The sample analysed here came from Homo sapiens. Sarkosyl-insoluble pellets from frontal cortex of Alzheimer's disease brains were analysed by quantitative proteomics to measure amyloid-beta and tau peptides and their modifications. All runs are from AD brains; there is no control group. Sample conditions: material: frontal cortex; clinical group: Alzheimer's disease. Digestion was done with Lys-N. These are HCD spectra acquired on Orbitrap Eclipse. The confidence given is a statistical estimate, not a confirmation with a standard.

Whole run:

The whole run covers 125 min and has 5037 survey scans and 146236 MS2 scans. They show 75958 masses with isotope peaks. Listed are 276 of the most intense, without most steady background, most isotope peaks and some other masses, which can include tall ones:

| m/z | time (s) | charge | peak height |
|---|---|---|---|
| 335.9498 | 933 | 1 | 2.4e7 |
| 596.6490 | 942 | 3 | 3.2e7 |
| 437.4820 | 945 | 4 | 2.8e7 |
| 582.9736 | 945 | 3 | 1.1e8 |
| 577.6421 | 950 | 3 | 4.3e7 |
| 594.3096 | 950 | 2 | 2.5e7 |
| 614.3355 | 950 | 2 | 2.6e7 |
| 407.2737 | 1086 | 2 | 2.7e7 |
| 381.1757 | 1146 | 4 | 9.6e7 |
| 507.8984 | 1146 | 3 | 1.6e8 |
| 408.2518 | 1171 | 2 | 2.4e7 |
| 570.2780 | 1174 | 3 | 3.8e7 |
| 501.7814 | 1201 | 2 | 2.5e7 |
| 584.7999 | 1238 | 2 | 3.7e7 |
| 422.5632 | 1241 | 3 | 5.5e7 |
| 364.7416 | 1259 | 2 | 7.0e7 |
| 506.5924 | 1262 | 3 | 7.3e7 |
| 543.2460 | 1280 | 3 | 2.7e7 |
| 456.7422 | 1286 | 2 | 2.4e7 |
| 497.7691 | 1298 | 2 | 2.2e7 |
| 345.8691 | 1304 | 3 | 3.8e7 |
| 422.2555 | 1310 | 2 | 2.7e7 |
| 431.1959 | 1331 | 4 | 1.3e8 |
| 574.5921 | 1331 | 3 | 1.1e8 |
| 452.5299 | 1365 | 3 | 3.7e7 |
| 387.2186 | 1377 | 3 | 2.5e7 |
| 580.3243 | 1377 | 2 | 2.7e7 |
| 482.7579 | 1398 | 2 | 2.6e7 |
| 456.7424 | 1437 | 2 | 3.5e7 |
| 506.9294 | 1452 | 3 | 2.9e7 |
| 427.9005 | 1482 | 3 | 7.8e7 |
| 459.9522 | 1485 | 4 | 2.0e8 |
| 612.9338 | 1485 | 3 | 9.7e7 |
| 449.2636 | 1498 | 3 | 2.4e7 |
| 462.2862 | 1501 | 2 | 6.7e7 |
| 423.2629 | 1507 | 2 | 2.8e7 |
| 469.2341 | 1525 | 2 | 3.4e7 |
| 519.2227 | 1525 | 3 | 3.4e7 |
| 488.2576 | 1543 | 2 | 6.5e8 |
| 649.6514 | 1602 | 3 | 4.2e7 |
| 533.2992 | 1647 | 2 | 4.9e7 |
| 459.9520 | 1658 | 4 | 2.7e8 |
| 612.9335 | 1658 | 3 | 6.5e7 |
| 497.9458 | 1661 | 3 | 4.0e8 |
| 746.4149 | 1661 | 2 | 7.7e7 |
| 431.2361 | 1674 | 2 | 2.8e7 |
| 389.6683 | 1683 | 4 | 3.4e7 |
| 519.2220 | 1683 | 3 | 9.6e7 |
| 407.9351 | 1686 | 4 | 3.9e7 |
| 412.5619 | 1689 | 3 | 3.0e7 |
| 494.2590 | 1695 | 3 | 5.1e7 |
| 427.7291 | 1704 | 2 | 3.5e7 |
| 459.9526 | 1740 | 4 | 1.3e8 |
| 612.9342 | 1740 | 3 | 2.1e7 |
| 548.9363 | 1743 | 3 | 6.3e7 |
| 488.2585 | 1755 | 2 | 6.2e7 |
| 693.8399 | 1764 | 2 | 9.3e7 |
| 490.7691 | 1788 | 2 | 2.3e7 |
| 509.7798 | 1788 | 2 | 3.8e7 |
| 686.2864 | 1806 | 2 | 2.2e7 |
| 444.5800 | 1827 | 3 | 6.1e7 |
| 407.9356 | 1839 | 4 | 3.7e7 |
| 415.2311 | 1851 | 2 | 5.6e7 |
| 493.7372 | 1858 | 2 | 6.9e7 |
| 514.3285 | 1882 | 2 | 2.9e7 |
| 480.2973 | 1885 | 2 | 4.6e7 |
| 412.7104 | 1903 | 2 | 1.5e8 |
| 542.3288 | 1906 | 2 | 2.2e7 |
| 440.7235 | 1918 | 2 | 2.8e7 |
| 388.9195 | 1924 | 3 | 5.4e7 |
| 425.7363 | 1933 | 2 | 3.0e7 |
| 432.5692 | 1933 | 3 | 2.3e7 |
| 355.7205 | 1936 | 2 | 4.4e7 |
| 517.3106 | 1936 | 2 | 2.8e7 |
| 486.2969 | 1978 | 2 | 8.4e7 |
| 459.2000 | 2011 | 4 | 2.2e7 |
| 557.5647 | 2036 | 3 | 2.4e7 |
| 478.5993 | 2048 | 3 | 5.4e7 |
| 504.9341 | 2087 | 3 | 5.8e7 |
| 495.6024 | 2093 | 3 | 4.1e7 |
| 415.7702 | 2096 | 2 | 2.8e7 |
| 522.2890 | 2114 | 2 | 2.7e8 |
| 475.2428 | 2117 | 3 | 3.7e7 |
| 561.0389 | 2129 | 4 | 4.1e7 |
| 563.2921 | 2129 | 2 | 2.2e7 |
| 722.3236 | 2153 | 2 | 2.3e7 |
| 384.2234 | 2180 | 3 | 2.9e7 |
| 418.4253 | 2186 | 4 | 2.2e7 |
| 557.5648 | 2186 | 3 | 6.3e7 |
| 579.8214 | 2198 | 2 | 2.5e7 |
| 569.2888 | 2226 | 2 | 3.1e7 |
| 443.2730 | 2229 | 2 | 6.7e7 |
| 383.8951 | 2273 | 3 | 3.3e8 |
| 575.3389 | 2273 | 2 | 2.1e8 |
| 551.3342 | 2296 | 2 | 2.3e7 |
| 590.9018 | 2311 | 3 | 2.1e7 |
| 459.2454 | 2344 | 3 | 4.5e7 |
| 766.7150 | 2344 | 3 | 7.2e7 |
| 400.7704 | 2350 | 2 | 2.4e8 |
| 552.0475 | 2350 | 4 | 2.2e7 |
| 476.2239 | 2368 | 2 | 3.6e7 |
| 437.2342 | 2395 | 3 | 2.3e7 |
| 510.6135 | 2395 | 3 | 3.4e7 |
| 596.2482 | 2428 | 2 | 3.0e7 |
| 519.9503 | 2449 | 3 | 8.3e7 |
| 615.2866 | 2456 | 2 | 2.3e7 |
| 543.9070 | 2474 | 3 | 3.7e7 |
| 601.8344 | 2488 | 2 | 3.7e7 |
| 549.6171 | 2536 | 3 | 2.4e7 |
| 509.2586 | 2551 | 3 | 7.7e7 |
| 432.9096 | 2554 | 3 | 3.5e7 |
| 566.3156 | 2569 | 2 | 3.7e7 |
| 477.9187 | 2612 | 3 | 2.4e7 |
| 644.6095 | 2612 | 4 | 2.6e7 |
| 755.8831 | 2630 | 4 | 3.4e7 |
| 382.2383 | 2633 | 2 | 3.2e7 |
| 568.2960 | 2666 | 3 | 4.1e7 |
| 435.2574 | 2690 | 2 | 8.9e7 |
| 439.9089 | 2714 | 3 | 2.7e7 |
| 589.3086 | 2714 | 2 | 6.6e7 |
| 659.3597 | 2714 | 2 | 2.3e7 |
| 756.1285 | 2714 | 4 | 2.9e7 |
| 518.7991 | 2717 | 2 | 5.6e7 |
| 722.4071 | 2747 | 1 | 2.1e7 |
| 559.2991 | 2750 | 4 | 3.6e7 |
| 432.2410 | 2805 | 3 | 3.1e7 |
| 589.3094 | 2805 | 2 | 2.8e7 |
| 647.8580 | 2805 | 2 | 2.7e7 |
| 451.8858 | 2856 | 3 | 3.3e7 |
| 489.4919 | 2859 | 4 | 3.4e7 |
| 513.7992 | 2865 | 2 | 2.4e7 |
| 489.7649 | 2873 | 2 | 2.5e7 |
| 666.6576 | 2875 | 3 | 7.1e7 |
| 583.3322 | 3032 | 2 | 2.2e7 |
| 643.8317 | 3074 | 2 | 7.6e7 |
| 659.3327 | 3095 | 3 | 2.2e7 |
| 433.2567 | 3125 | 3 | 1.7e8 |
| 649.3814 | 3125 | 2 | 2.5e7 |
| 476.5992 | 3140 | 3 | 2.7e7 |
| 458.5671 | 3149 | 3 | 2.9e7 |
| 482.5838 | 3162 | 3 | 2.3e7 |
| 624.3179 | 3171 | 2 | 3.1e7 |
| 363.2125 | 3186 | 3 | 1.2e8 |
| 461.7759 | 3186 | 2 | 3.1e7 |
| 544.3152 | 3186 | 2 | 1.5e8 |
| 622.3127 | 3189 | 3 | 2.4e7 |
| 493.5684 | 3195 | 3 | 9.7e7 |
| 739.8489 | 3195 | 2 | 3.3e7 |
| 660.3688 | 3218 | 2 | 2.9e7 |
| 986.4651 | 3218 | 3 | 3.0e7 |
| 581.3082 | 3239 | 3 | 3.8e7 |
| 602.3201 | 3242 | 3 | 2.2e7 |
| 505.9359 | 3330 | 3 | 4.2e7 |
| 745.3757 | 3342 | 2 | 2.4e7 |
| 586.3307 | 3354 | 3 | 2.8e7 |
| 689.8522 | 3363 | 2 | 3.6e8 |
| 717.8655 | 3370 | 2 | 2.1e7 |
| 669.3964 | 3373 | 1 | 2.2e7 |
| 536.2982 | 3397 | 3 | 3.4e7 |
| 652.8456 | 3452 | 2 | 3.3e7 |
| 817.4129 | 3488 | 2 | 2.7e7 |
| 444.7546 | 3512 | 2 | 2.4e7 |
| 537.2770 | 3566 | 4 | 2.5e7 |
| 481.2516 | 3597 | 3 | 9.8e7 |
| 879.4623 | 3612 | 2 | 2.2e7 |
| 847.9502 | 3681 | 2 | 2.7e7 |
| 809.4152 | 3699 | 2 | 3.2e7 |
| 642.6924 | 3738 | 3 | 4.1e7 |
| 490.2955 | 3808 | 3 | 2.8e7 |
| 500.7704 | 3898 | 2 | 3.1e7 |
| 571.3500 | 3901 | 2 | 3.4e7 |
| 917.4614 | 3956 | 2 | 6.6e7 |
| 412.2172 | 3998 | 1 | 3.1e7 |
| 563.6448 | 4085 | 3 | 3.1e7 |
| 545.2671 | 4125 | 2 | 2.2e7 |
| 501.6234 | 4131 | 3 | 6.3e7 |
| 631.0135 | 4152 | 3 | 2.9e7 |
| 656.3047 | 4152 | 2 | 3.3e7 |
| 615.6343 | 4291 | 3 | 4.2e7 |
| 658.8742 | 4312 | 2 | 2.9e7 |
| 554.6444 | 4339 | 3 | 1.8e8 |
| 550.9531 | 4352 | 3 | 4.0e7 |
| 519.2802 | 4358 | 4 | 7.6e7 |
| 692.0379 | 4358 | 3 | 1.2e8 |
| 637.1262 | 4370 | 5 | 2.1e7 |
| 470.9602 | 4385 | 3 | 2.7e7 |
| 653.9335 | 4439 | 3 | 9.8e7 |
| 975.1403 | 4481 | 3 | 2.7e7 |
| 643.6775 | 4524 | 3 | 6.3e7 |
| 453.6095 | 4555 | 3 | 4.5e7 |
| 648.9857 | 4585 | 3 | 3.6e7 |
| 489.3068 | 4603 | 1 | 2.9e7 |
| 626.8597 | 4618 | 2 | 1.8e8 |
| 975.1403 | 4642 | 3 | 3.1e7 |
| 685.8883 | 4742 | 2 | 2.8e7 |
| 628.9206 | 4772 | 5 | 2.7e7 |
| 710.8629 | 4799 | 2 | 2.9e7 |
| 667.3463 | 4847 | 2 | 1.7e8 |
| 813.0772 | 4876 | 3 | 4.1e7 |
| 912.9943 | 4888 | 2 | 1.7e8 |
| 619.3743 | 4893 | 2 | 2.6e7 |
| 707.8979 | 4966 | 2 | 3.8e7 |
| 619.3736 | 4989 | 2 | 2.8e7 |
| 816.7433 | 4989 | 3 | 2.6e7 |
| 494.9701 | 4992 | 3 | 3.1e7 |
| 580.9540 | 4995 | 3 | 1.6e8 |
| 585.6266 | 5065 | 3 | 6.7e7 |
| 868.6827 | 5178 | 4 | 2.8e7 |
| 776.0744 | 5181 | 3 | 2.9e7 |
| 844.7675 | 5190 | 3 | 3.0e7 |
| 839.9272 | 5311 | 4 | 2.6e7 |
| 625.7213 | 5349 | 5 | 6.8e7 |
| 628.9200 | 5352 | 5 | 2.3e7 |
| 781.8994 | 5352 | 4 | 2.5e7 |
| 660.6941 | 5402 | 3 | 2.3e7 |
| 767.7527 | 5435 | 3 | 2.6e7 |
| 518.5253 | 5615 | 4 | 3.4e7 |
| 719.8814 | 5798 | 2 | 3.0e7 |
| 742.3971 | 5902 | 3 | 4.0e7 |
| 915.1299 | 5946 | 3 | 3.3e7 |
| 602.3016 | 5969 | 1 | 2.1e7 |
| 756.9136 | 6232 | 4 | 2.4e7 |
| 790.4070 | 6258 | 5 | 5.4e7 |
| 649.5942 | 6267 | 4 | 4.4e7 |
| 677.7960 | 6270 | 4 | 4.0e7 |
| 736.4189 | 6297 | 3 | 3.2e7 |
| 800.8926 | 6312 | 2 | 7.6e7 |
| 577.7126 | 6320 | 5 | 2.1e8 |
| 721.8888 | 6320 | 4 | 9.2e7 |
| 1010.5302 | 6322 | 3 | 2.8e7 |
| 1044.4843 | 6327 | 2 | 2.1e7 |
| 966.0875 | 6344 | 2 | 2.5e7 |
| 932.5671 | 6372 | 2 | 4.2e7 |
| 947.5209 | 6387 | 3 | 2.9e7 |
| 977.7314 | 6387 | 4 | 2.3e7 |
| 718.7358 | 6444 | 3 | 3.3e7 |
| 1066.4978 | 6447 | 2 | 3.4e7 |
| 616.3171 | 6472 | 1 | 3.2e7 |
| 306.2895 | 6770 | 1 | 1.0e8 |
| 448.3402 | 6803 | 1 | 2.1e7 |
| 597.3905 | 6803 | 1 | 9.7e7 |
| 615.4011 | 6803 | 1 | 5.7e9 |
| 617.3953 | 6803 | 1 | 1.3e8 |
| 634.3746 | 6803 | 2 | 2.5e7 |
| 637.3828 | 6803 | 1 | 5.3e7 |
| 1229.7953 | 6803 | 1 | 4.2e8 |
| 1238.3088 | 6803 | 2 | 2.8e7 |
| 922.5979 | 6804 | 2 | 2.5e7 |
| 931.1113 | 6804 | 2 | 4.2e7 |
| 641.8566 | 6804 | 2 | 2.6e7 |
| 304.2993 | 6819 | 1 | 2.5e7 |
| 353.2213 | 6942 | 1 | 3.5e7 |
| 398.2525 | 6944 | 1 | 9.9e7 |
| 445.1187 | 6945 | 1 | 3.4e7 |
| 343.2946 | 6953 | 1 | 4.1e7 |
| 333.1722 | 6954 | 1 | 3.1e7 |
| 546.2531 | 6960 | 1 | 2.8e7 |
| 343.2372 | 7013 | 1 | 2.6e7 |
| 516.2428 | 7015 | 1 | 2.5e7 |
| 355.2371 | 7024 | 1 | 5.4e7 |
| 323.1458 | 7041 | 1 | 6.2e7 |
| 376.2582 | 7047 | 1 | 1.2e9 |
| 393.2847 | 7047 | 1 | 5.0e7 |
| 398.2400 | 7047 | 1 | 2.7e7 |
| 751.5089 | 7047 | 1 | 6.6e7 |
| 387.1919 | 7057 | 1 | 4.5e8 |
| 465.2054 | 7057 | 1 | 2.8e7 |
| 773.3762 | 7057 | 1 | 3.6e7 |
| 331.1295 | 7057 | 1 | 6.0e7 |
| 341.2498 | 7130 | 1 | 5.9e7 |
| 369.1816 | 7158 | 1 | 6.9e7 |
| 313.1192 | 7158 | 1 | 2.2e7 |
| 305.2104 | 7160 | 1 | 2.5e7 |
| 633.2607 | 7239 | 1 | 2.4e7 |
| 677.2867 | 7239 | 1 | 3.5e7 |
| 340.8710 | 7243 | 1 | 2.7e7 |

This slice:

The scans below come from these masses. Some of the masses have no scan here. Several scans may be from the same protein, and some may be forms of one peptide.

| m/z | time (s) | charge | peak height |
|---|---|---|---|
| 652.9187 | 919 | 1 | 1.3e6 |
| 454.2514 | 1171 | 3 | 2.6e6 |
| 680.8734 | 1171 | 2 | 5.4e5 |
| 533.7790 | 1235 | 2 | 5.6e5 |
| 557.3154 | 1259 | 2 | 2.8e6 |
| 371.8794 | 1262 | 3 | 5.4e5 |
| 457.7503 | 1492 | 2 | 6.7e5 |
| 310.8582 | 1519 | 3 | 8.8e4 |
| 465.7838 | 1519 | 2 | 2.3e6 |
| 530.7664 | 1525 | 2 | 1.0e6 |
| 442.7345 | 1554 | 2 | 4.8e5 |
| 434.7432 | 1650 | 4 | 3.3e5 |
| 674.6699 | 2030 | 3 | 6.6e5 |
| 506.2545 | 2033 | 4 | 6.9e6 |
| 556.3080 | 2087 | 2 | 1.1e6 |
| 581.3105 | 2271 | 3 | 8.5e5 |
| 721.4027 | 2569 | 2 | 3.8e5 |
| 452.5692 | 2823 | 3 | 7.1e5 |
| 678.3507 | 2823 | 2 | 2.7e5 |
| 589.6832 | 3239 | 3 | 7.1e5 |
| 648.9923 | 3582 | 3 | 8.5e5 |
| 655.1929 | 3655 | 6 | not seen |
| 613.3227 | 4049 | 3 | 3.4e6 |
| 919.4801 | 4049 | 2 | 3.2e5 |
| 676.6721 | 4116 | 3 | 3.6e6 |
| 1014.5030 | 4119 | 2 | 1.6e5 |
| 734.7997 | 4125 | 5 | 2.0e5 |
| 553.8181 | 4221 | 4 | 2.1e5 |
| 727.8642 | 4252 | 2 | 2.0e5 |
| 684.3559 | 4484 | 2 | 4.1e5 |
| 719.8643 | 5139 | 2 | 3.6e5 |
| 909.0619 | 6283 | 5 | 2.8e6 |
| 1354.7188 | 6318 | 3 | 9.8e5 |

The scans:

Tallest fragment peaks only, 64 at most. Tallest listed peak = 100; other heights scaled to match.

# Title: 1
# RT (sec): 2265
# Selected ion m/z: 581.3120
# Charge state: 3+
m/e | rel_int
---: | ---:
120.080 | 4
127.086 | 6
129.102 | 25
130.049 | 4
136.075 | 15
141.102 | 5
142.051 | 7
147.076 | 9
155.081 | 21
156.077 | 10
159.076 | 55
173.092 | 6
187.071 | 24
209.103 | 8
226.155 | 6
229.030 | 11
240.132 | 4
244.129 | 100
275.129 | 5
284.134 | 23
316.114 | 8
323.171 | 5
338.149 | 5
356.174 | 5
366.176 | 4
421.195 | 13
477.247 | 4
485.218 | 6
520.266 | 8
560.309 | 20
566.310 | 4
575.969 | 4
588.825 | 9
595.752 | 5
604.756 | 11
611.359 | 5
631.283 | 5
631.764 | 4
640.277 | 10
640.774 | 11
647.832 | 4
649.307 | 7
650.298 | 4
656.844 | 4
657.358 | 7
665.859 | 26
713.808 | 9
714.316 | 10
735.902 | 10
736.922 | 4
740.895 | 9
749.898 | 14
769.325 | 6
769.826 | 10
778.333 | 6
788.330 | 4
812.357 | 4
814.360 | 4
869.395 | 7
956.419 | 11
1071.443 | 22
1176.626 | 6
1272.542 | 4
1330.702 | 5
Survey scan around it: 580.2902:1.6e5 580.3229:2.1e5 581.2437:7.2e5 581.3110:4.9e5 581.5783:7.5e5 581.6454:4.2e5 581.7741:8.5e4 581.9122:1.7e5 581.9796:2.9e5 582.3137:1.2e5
Annotated peaks: 147.076 = y2; 240.132 = b2-H2O; 244.129 = y3; 323.171 = PGPA internal; 477.247 = PGPGPA internal; 560.309 = b12++; 588.825 = b13++; 611.359 = b6; 656.844 = b15-H2O++; 657.358 = b15-NH3++; 665.859 = b15++; 740.895 = b17-H2O++; 749.898 = b17++; 1176.626 = b13; 1330.702 = b15
Best candidate: KEAGPKPLGSGPGPGPAPGA (0.90)

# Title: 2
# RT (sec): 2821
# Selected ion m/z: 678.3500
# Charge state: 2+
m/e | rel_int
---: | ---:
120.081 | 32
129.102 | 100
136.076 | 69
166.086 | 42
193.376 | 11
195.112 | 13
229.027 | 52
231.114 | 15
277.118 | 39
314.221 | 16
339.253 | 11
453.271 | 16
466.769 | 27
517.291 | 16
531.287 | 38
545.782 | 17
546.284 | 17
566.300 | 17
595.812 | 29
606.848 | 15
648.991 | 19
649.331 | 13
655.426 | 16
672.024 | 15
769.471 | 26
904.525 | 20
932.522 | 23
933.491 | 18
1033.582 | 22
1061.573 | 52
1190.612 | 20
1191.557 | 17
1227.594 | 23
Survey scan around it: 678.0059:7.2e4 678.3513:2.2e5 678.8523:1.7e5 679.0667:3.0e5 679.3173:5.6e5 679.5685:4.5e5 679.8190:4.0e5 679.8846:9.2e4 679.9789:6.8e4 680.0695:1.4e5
Annotated peaks: 120.081 = F immonium; 136.076 = Y immonium; 166.086 = y1; 277.118 = y2-H2O; 466.769 = b8++; 531.287 = b9++; 595.812 = b10++; 655.426 = b6; 769.471 = b7; 932.522 = b8; 1033.582 = a9; 1061.573 = b9; 1190.612 = b10; 1227.594 = y10
Best candidate: KSARVINYEEF (0.99)

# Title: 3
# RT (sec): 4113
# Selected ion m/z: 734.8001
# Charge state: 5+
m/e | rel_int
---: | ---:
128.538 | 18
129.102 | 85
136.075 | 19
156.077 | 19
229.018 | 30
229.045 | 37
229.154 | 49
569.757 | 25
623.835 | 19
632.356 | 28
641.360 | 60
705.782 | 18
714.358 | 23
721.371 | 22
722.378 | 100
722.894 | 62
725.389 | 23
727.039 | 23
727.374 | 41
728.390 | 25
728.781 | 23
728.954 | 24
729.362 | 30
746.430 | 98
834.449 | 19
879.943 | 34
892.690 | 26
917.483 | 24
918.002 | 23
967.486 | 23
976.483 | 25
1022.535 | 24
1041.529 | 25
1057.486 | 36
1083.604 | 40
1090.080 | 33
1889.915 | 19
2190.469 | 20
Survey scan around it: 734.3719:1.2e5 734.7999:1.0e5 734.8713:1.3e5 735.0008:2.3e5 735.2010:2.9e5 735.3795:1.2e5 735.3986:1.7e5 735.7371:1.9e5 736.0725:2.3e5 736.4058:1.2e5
Annotated peaks: 229.154 = y2; 632.356 = b12-H2O++; 641.360 = b12++; 722.378 = y15++; 727.039 = y22+++; 727.374 = y22+++ isotope; 746.430 = b14++; 1022.535 = y10; 1041.529 = y21++; 1083.604 = b10; 1090.080 = y22++
Best candidate: KRLLEGSLGEPTPLPPPTSQQPPVGAPHRASGTSPL (0.60)

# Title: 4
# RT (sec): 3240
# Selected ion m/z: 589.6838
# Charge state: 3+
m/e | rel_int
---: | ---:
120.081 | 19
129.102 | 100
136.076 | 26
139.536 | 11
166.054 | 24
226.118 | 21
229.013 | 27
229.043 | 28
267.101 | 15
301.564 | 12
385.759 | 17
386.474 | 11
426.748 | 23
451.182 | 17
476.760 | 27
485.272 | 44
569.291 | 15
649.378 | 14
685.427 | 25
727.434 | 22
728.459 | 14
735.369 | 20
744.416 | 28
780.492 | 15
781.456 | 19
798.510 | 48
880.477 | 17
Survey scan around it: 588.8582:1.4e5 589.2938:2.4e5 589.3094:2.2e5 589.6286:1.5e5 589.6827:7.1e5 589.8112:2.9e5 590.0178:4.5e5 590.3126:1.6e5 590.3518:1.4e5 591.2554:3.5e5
Annotated peaks: 129.102 = b2++; 226.118 = PQ internal; 476.760 = y9-NH3++; 485.272 = y9++; 685.427 = b6; 744.416 = y7; 780.492 = b7-H2O; 781.456 = b14-NH3++; 798.510 = b7
Best candidate: KKLVESLPQEIKANVA (0.90)

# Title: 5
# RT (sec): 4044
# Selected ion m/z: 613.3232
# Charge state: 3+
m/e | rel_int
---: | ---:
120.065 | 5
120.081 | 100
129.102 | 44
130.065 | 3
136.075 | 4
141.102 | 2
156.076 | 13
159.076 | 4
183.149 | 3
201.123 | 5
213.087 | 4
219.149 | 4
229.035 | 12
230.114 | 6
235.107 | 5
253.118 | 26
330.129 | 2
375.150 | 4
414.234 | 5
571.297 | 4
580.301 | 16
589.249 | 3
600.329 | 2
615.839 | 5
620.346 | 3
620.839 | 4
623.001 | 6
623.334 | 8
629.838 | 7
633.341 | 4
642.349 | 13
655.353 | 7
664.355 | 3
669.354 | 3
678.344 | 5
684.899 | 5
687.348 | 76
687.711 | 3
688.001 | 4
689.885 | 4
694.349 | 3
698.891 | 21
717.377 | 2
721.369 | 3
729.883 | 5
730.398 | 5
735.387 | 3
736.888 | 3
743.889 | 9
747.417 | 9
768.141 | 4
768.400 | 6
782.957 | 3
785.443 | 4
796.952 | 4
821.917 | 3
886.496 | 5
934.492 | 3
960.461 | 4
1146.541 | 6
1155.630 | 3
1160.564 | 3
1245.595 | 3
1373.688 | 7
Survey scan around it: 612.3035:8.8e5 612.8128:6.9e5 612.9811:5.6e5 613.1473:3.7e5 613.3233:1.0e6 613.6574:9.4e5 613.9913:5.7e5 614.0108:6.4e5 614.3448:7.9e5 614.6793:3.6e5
Annotated peaks: 120.081 = F immonium; 141.102 = b3-H2O++; 159.076 = TG internal; 201.123 = VT internal; 235.107 = y2-H2O; 253.118 = y2; 330.129 = DVD internal; 375.150 = TGTD internal; 414.234 = b4; 571.297 = b12-H2O++; 580.301 = y5; 629.838 = b13++; 669.354 = b7-NH3; 678.344 = b14-H2O++; 687.348 = b14++; 743.889 = b15++; 785.443 = b8; 886.496 = b9; 1373.688 = b14
Best candidate: KVADGKSVTGTDVDIVFS (0.90)

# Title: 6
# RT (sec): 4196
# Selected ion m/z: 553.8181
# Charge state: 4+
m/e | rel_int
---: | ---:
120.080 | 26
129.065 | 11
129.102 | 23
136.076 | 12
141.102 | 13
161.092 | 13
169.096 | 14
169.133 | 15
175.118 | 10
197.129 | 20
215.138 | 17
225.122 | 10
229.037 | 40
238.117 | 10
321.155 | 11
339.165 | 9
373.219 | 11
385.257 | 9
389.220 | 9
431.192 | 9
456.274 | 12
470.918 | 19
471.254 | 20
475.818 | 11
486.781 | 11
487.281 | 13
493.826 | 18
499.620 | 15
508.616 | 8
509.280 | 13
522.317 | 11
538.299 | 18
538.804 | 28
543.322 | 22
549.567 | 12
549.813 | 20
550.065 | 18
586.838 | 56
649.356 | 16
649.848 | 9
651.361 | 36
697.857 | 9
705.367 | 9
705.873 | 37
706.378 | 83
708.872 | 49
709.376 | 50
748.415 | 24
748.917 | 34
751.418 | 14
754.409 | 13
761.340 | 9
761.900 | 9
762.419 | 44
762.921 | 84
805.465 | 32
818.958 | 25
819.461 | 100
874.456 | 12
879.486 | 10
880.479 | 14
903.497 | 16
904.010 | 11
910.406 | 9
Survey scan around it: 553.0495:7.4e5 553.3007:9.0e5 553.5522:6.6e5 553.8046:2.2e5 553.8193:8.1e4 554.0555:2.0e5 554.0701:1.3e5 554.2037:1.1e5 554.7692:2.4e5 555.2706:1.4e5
Annotated peaks: 175.118 = y1; 373.219 = y6++; 456.274 = b7++; 486.781 = y8++; 487.281 = y8++ isotope; 543.322 = y9++; 586.838 = y10++; 651.361 = y11++; 708.872 = y12++; 709.376 = y12++ isotope; 903.497 = b15-H2O++
Best candidate: KLRRELDESLQVAERLTR (0.90)
Apparently also in the isolation window: KM[+15.9949]IPC[+57.0215]DFLIPVQTQHPIR (4+, m/z 553.05): 385.257 = y3; 389.220 = b3; 522.317 = y4; 751.418 = y6

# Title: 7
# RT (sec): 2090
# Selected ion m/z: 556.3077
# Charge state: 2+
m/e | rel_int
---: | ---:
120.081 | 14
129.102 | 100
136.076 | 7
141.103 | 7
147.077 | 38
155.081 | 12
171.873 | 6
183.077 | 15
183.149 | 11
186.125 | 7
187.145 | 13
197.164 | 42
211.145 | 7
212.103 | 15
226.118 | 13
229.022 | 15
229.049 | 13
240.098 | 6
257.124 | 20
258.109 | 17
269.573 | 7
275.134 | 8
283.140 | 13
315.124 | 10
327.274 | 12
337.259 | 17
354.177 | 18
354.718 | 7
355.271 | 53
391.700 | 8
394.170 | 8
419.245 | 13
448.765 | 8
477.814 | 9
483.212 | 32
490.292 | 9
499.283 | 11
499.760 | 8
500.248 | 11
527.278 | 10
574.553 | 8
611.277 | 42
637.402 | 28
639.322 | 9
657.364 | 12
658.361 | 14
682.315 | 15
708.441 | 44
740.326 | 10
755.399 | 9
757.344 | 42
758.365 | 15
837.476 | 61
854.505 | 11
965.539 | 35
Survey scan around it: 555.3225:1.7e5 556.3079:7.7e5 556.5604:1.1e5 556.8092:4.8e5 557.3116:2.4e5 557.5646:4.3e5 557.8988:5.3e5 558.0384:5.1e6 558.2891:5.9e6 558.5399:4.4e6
Annotated peaks: 147.077 = y2; 212.103 = PGG internal; 257.124 = y3-H2O; 258.109 = y3-NH3; 275.134 = y3; 283.140 = PGGA internal; 327.274 = a3; 337.259 = b3-H2O; 354.177 = PGGAA internal; 354.718 = b8++; 355.271 = b3; 419.245 = b9++; 637.402 = b7; 708.441 = b8; 740.326 = y9-NH3; 757.344 = y9; 837.476 = b9; 965.539 = b10
Best candidate: KILPGGAAEQAG (0.90)

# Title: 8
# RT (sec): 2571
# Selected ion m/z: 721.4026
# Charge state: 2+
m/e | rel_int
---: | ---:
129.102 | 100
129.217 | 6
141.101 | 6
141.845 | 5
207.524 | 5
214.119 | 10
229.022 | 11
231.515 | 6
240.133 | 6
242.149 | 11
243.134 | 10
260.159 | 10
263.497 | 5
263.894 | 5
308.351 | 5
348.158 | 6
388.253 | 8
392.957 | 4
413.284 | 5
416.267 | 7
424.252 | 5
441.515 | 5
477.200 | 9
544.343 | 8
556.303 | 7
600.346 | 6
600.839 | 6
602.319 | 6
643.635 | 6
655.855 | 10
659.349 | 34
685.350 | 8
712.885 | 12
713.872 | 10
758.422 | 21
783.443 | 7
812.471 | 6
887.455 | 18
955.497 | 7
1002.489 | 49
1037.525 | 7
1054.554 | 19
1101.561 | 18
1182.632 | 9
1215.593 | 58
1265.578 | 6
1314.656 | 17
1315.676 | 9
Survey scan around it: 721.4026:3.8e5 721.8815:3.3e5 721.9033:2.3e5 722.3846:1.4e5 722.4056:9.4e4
Annotated peaks: 240.133 = b2-H2O; 242.149 = y2-H2O; 243.134 = y2-NH3; 260.159 = y2; 388.253 = y3; 544.343 = y5; 655.855 = b12++; 712.885 = prec-NH3++; 783.443 = b7; 955.497 = b9; 1037.525 = b10-NH3; 1054.554 = b10; 1182.632 = b11
Best candidate: KEIQNAVN[+0.9840]GVKQI (0.50) / KEIQN[+0.9840]AVNGVKQI (0.30) / KEIQ[+0.9840]NAVNGVKQI (0.15)

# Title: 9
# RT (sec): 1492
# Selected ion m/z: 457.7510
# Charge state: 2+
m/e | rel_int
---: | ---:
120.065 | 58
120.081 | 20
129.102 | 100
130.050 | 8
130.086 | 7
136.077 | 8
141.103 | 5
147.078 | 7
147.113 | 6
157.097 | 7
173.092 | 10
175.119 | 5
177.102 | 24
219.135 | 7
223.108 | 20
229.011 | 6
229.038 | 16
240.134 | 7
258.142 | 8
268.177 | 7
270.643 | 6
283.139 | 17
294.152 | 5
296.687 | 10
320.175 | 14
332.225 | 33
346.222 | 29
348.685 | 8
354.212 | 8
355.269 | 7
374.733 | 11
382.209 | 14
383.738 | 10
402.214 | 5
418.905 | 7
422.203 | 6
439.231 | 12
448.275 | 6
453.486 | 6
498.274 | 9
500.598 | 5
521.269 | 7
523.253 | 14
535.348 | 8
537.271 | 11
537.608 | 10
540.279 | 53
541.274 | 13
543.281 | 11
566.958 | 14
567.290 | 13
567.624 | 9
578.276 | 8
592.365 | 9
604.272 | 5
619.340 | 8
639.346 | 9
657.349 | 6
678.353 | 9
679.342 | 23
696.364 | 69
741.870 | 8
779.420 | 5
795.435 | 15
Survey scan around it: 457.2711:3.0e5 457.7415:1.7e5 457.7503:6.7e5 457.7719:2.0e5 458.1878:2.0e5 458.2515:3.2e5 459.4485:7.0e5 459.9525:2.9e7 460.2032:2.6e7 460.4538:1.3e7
Annotated peaks: 120.065 = y1; 219.135 = y2; 240.134 = b2-H2O; 258.142 = b2; 270.643 = b5++; 283.139 = PAN internal; 320.175 = b6++; 348.685 = b7++; 382.209 = PANV internal; 439.231 = PANVG internal; 523.253 = b5-NH3; 540.279 = b5; 543.281 = y6-NH3; 639.346 = b6; 657.349 = y7; 678.353 = b7-H2O; 679.342 = b7-NH3; 696.364 = b7; 795.435 = b8
Best candidate: KEPANVGVT (0.99)

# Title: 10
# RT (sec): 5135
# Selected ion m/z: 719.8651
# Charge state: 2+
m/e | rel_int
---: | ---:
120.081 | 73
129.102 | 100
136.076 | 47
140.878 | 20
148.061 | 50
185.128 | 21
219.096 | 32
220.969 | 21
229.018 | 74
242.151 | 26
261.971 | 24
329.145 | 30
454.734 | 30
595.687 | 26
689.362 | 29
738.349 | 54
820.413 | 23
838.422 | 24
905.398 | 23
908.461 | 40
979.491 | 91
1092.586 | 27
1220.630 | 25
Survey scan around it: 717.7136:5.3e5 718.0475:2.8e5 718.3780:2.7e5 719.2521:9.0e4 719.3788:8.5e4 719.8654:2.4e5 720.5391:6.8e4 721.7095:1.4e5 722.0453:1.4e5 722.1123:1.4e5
Annotated peaks: 136.076 = Y immonium; 148.061 = y1; 185.128 = AI internal; 219.096 = y2; 242.151 = IQ internal; 329.145 = y3-H2O; 454.734 = b8++; 738.349 = b6; 908.461 = b8; 979.491 = b9; 1092.586 = b10; 1220.630 = b11
Best candidate: KYSDMIVAAIQAE (0.99)

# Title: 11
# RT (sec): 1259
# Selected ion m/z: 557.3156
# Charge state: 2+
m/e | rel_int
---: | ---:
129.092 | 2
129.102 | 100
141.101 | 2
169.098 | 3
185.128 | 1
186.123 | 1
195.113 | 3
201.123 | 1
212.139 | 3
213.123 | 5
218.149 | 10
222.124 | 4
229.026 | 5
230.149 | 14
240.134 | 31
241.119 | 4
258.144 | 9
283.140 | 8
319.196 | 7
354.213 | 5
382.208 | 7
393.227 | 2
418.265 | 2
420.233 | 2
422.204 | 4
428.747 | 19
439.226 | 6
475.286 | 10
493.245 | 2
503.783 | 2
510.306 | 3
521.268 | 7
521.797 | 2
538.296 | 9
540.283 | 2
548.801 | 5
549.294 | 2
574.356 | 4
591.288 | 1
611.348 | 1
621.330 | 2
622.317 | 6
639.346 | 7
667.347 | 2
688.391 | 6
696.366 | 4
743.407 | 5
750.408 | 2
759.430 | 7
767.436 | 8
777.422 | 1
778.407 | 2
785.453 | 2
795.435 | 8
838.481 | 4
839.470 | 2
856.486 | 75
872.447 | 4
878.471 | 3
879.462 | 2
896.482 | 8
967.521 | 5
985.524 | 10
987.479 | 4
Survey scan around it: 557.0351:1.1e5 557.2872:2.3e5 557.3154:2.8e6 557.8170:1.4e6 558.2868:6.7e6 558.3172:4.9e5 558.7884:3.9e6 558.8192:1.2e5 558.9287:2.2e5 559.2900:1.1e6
Compared with scan 9, the neutral mass is about 199.13 Da heavier. Recurring here: scan 9's b2, b6, b7 and b8. Moved by the same mass: that scan's y1 to 319.196 (y3 here), y2 to 418.265 (y4 here), y7 to 856.486 (y9 here).
Annotated peaks: 141.101 = PA-CO internal; 169.098 = PA internal; 201.123 = y2-NH3; 218.149 = y2; 230.149 = a2; 240.134 = b2-H2O; 241.119 = b2-NH3; 258.144 = b2; 283.140 = PAN internal; 319.196 = y3; 382.208 = PANV internal; 418.265 = y4; 420.233 = y9-NH3++; 428.747 = y9++; 439.226 = PANVG internal; 475.286 = y5; 503.783 = b10-H2O++; 538.296 = PANVGV internal; 548.801 = prec-NH3++; 574.356 = y6; 611.348 = a6; 621.330 = b6-H2O; 622.317 = b6-NH3; 639.346 = b6; 688.391 = y7; 696.366 = b7; 759.430 = y8; 767.436 = a8; 777.422 = b8-H2O; 778.407 = b8-NH3; 795.435 = b8; 838.481 = y9-H2O; 856.486 = y9; 878.471 = b9-H2O; 879.462 = b9-NH3; 896.482 = b9; 967.521 = y10-H2O; 985.524 = y10
Best candidate: KEPANVGVTKA (0.99)

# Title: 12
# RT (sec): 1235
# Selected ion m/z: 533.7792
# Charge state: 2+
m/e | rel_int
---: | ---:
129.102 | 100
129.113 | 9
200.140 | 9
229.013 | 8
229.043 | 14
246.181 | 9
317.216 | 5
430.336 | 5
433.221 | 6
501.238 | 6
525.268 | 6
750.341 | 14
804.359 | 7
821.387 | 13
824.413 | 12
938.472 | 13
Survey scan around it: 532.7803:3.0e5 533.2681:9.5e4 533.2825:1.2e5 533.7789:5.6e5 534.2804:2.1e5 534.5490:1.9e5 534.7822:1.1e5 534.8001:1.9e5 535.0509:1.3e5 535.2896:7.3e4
Annotated peaks: 246.181 = y2; 317.216 = y3; 525.268 = prec-NH3++; 750.341 = b7; 804.359 = b8-NH3; 821.387 = b8; 824.413 = y8; 938.472 = y9
Best candidate: KNAGTYDAKV (0.90)

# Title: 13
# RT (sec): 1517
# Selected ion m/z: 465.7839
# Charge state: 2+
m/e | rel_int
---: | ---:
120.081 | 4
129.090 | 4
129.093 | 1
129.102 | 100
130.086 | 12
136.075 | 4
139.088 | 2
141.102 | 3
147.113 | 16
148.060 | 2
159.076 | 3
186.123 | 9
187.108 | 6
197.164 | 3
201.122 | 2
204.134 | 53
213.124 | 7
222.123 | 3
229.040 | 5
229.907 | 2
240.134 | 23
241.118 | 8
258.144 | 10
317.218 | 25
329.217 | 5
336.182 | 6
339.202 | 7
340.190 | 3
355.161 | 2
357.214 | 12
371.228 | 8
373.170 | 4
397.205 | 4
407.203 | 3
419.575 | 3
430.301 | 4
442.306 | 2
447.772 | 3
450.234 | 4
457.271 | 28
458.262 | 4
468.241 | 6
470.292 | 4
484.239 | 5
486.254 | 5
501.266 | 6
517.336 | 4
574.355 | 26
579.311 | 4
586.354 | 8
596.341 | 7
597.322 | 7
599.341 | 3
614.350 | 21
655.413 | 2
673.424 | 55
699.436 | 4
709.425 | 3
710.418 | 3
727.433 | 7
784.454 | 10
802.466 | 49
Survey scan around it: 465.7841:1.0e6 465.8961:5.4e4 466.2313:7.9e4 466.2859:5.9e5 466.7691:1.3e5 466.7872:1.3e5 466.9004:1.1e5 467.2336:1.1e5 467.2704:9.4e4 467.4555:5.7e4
Annotated peaks: 129.102 = y1-H2O; 130.086 = y1-NH3; 147.113 = y1; 186.123 = y2-H2O; 187.108 = y2-NH3; 201.122 = SI internal; 204.134 = y2; 240.134 = b2-H2O; 241.118 = b2-NH3; 258.144 = b2; 317.218 = y3; 329.217 = a3; 339.202 = b3-H2O; 340.190 = b3-NH3; 357.214 = b3; 371.228 = GSII internal; 373.170 = EVGS internal; 397.205 = b4-NH3; 430.301 = y4; 457.271 = prec-NH3++; 484.239 = b5-NH3; 501.266 = b5; 517.336 = y5; 574.355 = y6; 586.354 = a6; 596.341 = b6-H2O; 597.322 = b6-NH3; 614.350 = b6; 655.413 = y7-H2O; 673.424 = y7; 699.436 = a7; 709.425 = b7-H2O; 727.433 = b7; 784.454 = b8; 802.466 = y8
Best candidate: KEVGSIIGK (0.99)

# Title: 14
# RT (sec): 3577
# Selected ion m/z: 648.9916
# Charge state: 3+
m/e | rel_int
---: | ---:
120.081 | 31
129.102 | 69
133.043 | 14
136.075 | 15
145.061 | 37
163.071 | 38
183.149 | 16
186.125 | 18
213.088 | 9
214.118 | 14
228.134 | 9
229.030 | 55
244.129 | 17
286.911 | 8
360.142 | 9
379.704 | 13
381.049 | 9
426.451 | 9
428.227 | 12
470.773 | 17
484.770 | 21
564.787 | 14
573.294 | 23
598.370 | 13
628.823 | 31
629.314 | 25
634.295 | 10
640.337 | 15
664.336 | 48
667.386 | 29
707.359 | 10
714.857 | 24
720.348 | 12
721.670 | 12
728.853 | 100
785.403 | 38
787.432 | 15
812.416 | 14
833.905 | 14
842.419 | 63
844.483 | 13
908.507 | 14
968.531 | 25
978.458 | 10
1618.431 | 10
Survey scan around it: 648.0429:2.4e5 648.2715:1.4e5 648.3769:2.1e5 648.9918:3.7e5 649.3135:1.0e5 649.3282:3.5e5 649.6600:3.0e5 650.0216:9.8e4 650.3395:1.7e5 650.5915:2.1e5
Annotated peaks: 133.043 = C(cam) immonium; 145.061 = y2-H2O; 163.071 = y2; 186.125 = NV-CO internal; 214.118 = NV internal; 228.134 = LN internal; 244.129 = y3-H2O; 379.704 = b6++; 428.227 = b7++; 484.770 = b8++; 564.787 = b9++; 598.370 = b5; 628.823 = b10++; 664.336 = b11++; 720.348 = b12-NH3++; 728.853 = b12++; 785.403 = b13++; 833.905 = b14-NH3++; 842.419 = b14++; 968.531 = b8
Best candidate: KERAIC[+57.0215]PLC[+57.0215]QAELNVGS (0.99)

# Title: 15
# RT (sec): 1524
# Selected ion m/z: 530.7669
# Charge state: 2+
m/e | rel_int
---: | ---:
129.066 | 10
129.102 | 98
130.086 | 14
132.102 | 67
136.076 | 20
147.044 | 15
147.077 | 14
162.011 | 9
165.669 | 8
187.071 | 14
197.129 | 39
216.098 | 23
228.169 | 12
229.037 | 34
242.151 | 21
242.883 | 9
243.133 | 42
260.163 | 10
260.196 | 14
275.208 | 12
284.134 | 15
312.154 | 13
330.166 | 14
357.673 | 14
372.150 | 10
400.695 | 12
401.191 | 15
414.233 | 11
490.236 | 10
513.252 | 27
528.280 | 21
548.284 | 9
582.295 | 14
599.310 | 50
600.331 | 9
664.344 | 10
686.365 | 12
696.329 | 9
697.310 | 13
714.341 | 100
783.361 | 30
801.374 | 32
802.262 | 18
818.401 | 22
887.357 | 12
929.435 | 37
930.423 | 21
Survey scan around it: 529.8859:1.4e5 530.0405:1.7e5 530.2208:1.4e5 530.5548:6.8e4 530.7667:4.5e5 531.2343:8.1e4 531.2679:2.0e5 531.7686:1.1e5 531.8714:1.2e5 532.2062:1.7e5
Annotated peaks: 132.102 = y1; 187.071 = GE internal; 216.098 = SQ internal; 228.169 = b2; 242.151 = y2-H2O; 243.133 = y2-NH3; 260.163 = y2; 330.166 = y3-NH3; 357.673 = b7++; 372.150 = GENA internal; 401.191 = b8++; 414.233 = b4; 528.280 = b5; 582.295 = b6-NH3; 599.310 = b6; 696.329 = b7-H2O; 697.310 = b7-NH3; 714.341 = b7; 783.361 = b8-H2O; 801.374 = b8; 929.435 = b9
Best candidate: KVGENADSQI (0.99)

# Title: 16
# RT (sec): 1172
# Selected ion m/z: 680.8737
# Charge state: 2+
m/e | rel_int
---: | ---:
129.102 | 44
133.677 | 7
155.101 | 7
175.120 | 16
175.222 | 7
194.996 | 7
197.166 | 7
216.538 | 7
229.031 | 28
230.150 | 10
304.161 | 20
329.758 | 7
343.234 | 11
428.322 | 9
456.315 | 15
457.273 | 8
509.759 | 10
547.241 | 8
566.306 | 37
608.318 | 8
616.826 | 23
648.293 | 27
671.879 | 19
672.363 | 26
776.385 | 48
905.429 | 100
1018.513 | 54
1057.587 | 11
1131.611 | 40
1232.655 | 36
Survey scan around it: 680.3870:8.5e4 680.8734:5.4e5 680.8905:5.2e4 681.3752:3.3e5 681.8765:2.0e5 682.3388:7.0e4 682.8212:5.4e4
Annotated peaks: 175.120 = y1; 230.150 = b2; 304.161 = y2; 343.234 = b3; 428.322 = a4; 456.315 = b4; 509.759 = y8++; 547.241 = y4; 566.306 = y9++; 608.318 = y10-NH3++; 616.826 = y10++; 648.293 = y5; 671.879 = prec-H2O++; 672.363 = prec-NH3++; 776.385 = y6; 905.429 = y7; 1018.513 = y8; 1057.587 = b9; 1131.611 = y9; 1232.655 = y10
Best candidate: KTLIEKTNEER (0.99)

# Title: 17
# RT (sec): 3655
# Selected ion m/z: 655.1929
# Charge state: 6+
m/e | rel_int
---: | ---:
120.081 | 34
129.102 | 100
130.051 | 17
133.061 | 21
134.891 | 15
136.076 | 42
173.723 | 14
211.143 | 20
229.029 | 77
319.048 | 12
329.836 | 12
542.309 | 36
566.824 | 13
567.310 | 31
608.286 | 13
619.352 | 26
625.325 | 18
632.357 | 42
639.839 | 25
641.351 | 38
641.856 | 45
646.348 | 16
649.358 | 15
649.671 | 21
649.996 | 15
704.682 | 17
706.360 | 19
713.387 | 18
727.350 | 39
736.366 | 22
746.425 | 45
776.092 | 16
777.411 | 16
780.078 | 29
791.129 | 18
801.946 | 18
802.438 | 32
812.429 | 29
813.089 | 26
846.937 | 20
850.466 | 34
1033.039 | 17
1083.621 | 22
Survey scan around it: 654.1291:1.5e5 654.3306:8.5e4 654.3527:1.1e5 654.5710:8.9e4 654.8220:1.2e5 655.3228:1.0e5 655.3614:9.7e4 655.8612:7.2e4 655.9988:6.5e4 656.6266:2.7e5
Annotated peaks: 130.051 = y1-NH3; 542.309 = b10++; 567.310 = y17+++; 632.357 = b12-H2O++; 639.839 = y12++; 641.351 = b12++; 641.856 = b12++ isotope; 713.387 = y7-NH3; 746.425 = b14++; 780.078 = y23+++; 801.946 = y16++; 812.429 = y24+++; 850.466 = y17++; 1083.621 = b10
Best candidate: KRLLEGSLGEPTPLPPPTSQQPPVGAPHRASGTSPLKQ (0.60)

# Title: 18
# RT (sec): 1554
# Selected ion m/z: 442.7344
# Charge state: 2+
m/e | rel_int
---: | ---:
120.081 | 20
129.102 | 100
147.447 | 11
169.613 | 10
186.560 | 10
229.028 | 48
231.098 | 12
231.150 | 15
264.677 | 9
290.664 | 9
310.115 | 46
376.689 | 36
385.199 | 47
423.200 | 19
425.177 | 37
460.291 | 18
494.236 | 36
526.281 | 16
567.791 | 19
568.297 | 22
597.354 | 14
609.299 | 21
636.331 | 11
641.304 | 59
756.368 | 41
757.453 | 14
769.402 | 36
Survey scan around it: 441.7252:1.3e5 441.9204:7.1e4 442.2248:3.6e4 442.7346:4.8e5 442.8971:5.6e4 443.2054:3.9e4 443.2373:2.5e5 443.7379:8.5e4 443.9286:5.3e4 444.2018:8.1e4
Annotated peaks: 120.081 = F immonium; 231.098 = y2; 290.664 = b5-NH3++; 310.115 = HGD internal; 376.689 = b7-NH3++; 385.199 = b7++; 423.200 = IHGD internal; 425.177 = y4; 460.291 = b4; 597.354 = b5; 609.299 = y6; 756.368 = y7; 769.402 = b7
Best candidate: KFAIHGDP (0.99)

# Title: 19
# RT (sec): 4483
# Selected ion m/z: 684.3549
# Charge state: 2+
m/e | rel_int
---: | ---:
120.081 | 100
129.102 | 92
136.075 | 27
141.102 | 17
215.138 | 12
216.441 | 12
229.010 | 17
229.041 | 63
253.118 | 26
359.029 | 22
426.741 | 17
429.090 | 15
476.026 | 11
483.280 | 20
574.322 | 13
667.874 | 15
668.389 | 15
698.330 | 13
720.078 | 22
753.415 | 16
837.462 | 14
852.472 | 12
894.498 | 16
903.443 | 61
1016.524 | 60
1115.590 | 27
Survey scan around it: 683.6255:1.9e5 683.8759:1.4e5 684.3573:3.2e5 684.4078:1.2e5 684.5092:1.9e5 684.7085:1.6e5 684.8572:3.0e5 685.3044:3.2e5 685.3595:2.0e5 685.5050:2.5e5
Annotated peaks: 120.081 = F immonium; 253.118 = y2; 574.322 = b6; 903.443 = b9; 1016.524 = b10; 1115.590 = b11
Best candidate: KSVTGTDVDIVFS (0.90)

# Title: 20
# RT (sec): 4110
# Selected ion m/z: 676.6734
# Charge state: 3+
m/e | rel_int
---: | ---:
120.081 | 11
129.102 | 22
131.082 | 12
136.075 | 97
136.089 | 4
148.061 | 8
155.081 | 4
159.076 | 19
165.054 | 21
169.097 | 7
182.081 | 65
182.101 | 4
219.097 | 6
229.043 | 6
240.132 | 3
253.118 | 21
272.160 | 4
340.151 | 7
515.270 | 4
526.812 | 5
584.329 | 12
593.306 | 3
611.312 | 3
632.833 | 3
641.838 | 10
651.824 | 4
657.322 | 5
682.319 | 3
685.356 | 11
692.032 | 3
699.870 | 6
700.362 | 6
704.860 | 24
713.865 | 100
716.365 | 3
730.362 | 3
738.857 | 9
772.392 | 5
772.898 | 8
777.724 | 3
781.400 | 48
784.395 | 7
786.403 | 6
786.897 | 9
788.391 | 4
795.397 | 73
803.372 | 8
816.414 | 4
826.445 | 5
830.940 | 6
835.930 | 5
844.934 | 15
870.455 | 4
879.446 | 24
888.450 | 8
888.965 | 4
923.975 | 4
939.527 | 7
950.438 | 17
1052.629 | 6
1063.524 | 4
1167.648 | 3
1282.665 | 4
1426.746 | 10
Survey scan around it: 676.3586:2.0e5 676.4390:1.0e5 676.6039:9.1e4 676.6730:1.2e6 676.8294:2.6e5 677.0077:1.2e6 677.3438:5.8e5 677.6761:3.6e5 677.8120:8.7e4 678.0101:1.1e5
Annotated peaks: 131.082 = SA-CO internal; 136.075 = Y immonium; 159.076 = SA internal; 169.097 = b2-NH3; 182.081 = y1; 253.118 = y2; 340.151 = y3; 526.812 = b10++; 584.329 = b11++; 632.833 = b12-H2O++; 641.838 = b12++; 685.356 = b13++; 704.860 = b14-H2O++; 713.865 = b14++; 786.403 = b15-H2O++; 786.897 = b15-NH3++; 795.397 = b15++; 826.445 = b8; 835.930 = b16-H2O++; 844.934 = b16++; 879.446 = b17-H2O++; 888.450 = b17++; 923.975 = b18++; 939.527 = b9; 1052.629 = b10; 1167.648 = b11; 1282.665 = b12; 1426.746 = b14
Best candidate: KGIAGRQDILDDSGYVSAY (0.99)

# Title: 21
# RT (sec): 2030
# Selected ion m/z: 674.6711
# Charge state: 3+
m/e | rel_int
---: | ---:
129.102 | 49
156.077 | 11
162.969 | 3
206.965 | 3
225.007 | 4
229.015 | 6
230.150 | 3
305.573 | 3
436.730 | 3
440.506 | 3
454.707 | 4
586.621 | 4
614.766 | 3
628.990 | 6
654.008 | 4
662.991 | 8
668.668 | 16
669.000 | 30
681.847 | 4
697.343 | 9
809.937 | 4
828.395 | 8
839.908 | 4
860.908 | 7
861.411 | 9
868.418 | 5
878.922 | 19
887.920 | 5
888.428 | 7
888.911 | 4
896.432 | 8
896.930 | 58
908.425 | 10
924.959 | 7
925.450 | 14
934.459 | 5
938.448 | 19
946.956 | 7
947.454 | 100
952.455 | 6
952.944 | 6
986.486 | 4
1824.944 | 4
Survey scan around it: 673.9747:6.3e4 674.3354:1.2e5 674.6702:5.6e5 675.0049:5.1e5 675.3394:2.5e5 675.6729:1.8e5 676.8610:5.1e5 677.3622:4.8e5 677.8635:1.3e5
Annotated peaks: 156.077 = y1; 230.150 = b2; 668.668 = prec-H2O+++; 669.000 = prec-NH3+++; 697.343 = y12++; 839.908 = y15++; 868.418 = y16++; 887.920 = y17-H2O++; 888.428 = y17-H2O++ isotope; 896.930 = y17++; 908.425 = y8; 924.959 = b18-H2O++; 925.450 = b18-NH3++; 938.448 = y18-H2O++; 947.454 = y18++
Best candidate: KTGGAVDRLTDTSRYTGSH (0.90)

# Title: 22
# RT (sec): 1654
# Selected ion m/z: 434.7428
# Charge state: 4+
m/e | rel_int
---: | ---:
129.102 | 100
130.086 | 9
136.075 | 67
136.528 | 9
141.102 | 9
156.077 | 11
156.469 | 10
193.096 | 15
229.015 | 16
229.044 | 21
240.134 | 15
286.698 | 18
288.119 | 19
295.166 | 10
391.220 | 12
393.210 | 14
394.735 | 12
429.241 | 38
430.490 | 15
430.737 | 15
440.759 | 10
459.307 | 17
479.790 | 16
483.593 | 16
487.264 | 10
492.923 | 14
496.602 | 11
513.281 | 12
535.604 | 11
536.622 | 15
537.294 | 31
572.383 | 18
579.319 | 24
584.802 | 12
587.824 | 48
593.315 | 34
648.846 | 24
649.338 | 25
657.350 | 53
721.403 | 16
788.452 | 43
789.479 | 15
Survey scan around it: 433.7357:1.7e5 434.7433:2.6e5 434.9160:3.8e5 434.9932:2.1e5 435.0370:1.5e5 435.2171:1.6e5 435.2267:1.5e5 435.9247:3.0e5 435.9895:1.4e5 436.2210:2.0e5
Annotated peaks: 136.075 = Y immonium; 295.166 = y2; 429.241 = b8++; 430.490 = prec-NH3++++; 430.737 = prec-NH3++++ isotope; 536.622 = y14+++; 579.319 = prec+++; 584.802 = b11-NH3++; 593.315 = b11++; 648.846 = b12-NH3++; 657.350 = b12++; 721.403 = b13++
Best candidate: KNRAGSSRQSIQKYI (0.90)

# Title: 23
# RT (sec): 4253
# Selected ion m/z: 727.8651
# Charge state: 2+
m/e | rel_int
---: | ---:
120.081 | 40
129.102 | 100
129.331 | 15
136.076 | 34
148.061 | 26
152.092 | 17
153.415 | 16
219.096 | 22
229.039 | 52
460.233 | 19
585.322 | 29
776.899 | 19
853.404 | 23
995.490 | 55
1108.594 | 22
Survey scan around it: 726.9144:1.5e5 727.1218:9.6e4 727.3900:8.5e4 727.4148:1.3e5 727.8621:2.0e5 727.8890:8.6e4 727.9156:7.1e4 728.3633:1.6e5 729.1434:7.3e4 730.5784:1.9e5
Compared with scan 10, the neutral mass is about 16.00 Da heavier. The peaks in common include that scan's y1 and y2. Shifted by that mass: that scan's b9 to 995.490.
Annotated peaks: 136.076 = Y immonium; 148.061 = y1; 219.096 = y2; 460.233 = y4; 853.404 = b7; 995.490 = b9
Best candidate: KYSDM[+15.9949]IVAAIQAE (0.90)

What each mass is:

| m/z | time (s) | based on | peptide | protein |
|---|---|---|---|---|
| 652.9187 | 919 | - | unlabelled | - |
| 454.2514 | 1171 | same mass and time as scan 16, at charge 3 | KTLIEKTNEER | CLU |
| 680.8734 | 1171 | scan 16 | KTLIEKTNEER | CLU |
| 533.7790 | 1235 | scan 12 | KNAGTYDAKV | TPPP3 |
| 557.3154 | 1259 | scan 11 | KEPANVGVTKA | TPPP3 |
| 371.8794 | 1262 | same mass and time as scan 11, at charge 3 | KEPANVGVTKA | TPPP3 |
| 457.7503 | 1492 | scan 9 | KEPANVGVT | TPPP3 |
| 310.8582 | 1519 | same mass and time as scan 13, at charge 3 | KEVGSIIGK | PCBP1 (or a close relative) |
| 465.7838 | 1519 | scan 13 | KEVGSIIGK | PCBP1 (or a close relative) |
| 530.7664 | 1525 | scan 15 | KVGENADSQI | H1-0 |
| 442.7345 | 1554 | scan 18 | KFAIHGDP | TPPP3 |
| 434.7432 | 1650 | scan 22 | KNRAGSSRQSIQKYI | H1-0 |
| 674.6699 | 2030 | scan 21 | KTGGAVDRLTDTSRYTGSH | TPPP3 |
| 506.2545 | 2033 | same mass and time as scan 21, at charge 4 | KTGGAVDRLTDTSRYTGSH | TPPP3 |
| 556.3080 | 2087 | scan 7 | KILPGGAAEQAG | BSN |
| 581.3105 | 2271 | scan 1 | KEAGPKPLGSGPGPGPAPGA | BSN |
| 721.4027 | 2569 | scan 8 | KEIQNAVN[+0.9840]GVKQI (site uncertain) | CLU |
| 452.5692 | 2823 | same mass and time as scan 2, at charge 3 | KSARVINYEEF | TPPP3 |
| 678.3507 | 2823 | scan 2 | KSARVINYEEF | TPPP3 |
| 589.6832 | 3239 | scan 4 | KKLVESLPQEIKANVA | MRPL12 |
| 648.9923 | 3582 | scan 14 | KERAIC[+57.0215]PLC[+57.0215]QAELNVGS | BSN |
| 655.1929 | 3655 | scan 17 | KRLLEGSLGEPTPLPPPTSQQPPVGAPHRASGTSPLKQ (uncertain) | BSN, if the peptide is right |
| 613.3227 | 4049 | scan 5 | KVADGKSVTGTDVDIVFS | TPPP3 |
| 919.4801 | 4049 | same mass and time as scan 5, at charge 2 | KVADGKSVTGTDVDIVFS | TPPP3 |
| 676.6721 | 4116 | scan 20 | KGIAGRQDILDDSGYVSAY | TPPP3 |
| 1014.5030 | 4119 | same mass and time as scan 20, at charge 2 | KGIAGRQDILDDSGYVSAY | TPPP3 |
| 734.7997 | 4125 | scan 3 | KRLLEGSLGEPTPLPPPTSQQPPVGAPHRASGTSPL (uncertain) | BSN, if the peptide is right |
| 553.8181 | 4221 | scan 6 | KLRRELDESLQVAERLTR | CLU |
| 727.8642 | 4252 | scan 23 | KYSDM[+15.9949]IVAAIQAE | H1-0 |
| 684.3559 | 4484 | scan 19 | KSVTGTDVDIVFS | TPPP3 |
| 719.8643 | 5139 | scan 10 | KYSDMIVAAIQAE | H1-0 |
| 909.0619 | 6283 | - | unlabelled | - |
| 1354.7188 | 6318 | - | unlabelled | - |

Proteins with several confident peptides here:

- Scans 1, 7 and 14: 3 peptides of Protein bassoon (BSN, Q9UPA5). These scans cover residues 393-412, 460-476 and 3898-3909 of its 3926 residues. Scans 3 and 17 may belong here too.
- Scans 2, 5, 9, 11, 12, 18, 19, 20 and 21: 9 peptides of Tubulin polymerization-promoting protein family member 3 (TPPP3, Q9BW30). These scans cover residues 16-23, 43-60, 65-75, 106-135 and 146-174 of its 176 residues.
- Scans 6, 8 and 16: 3 peptides of Clusterin (CLU, P10909). These scans cover residues 44-67 and 322-339 of its 449 residues.
- Scans 10, 15, 22 and 23: 3 peptides of Histone H1.0 (H1-0, P07305). These scans cover residues 27-54 and 59-68 of its 194 residues.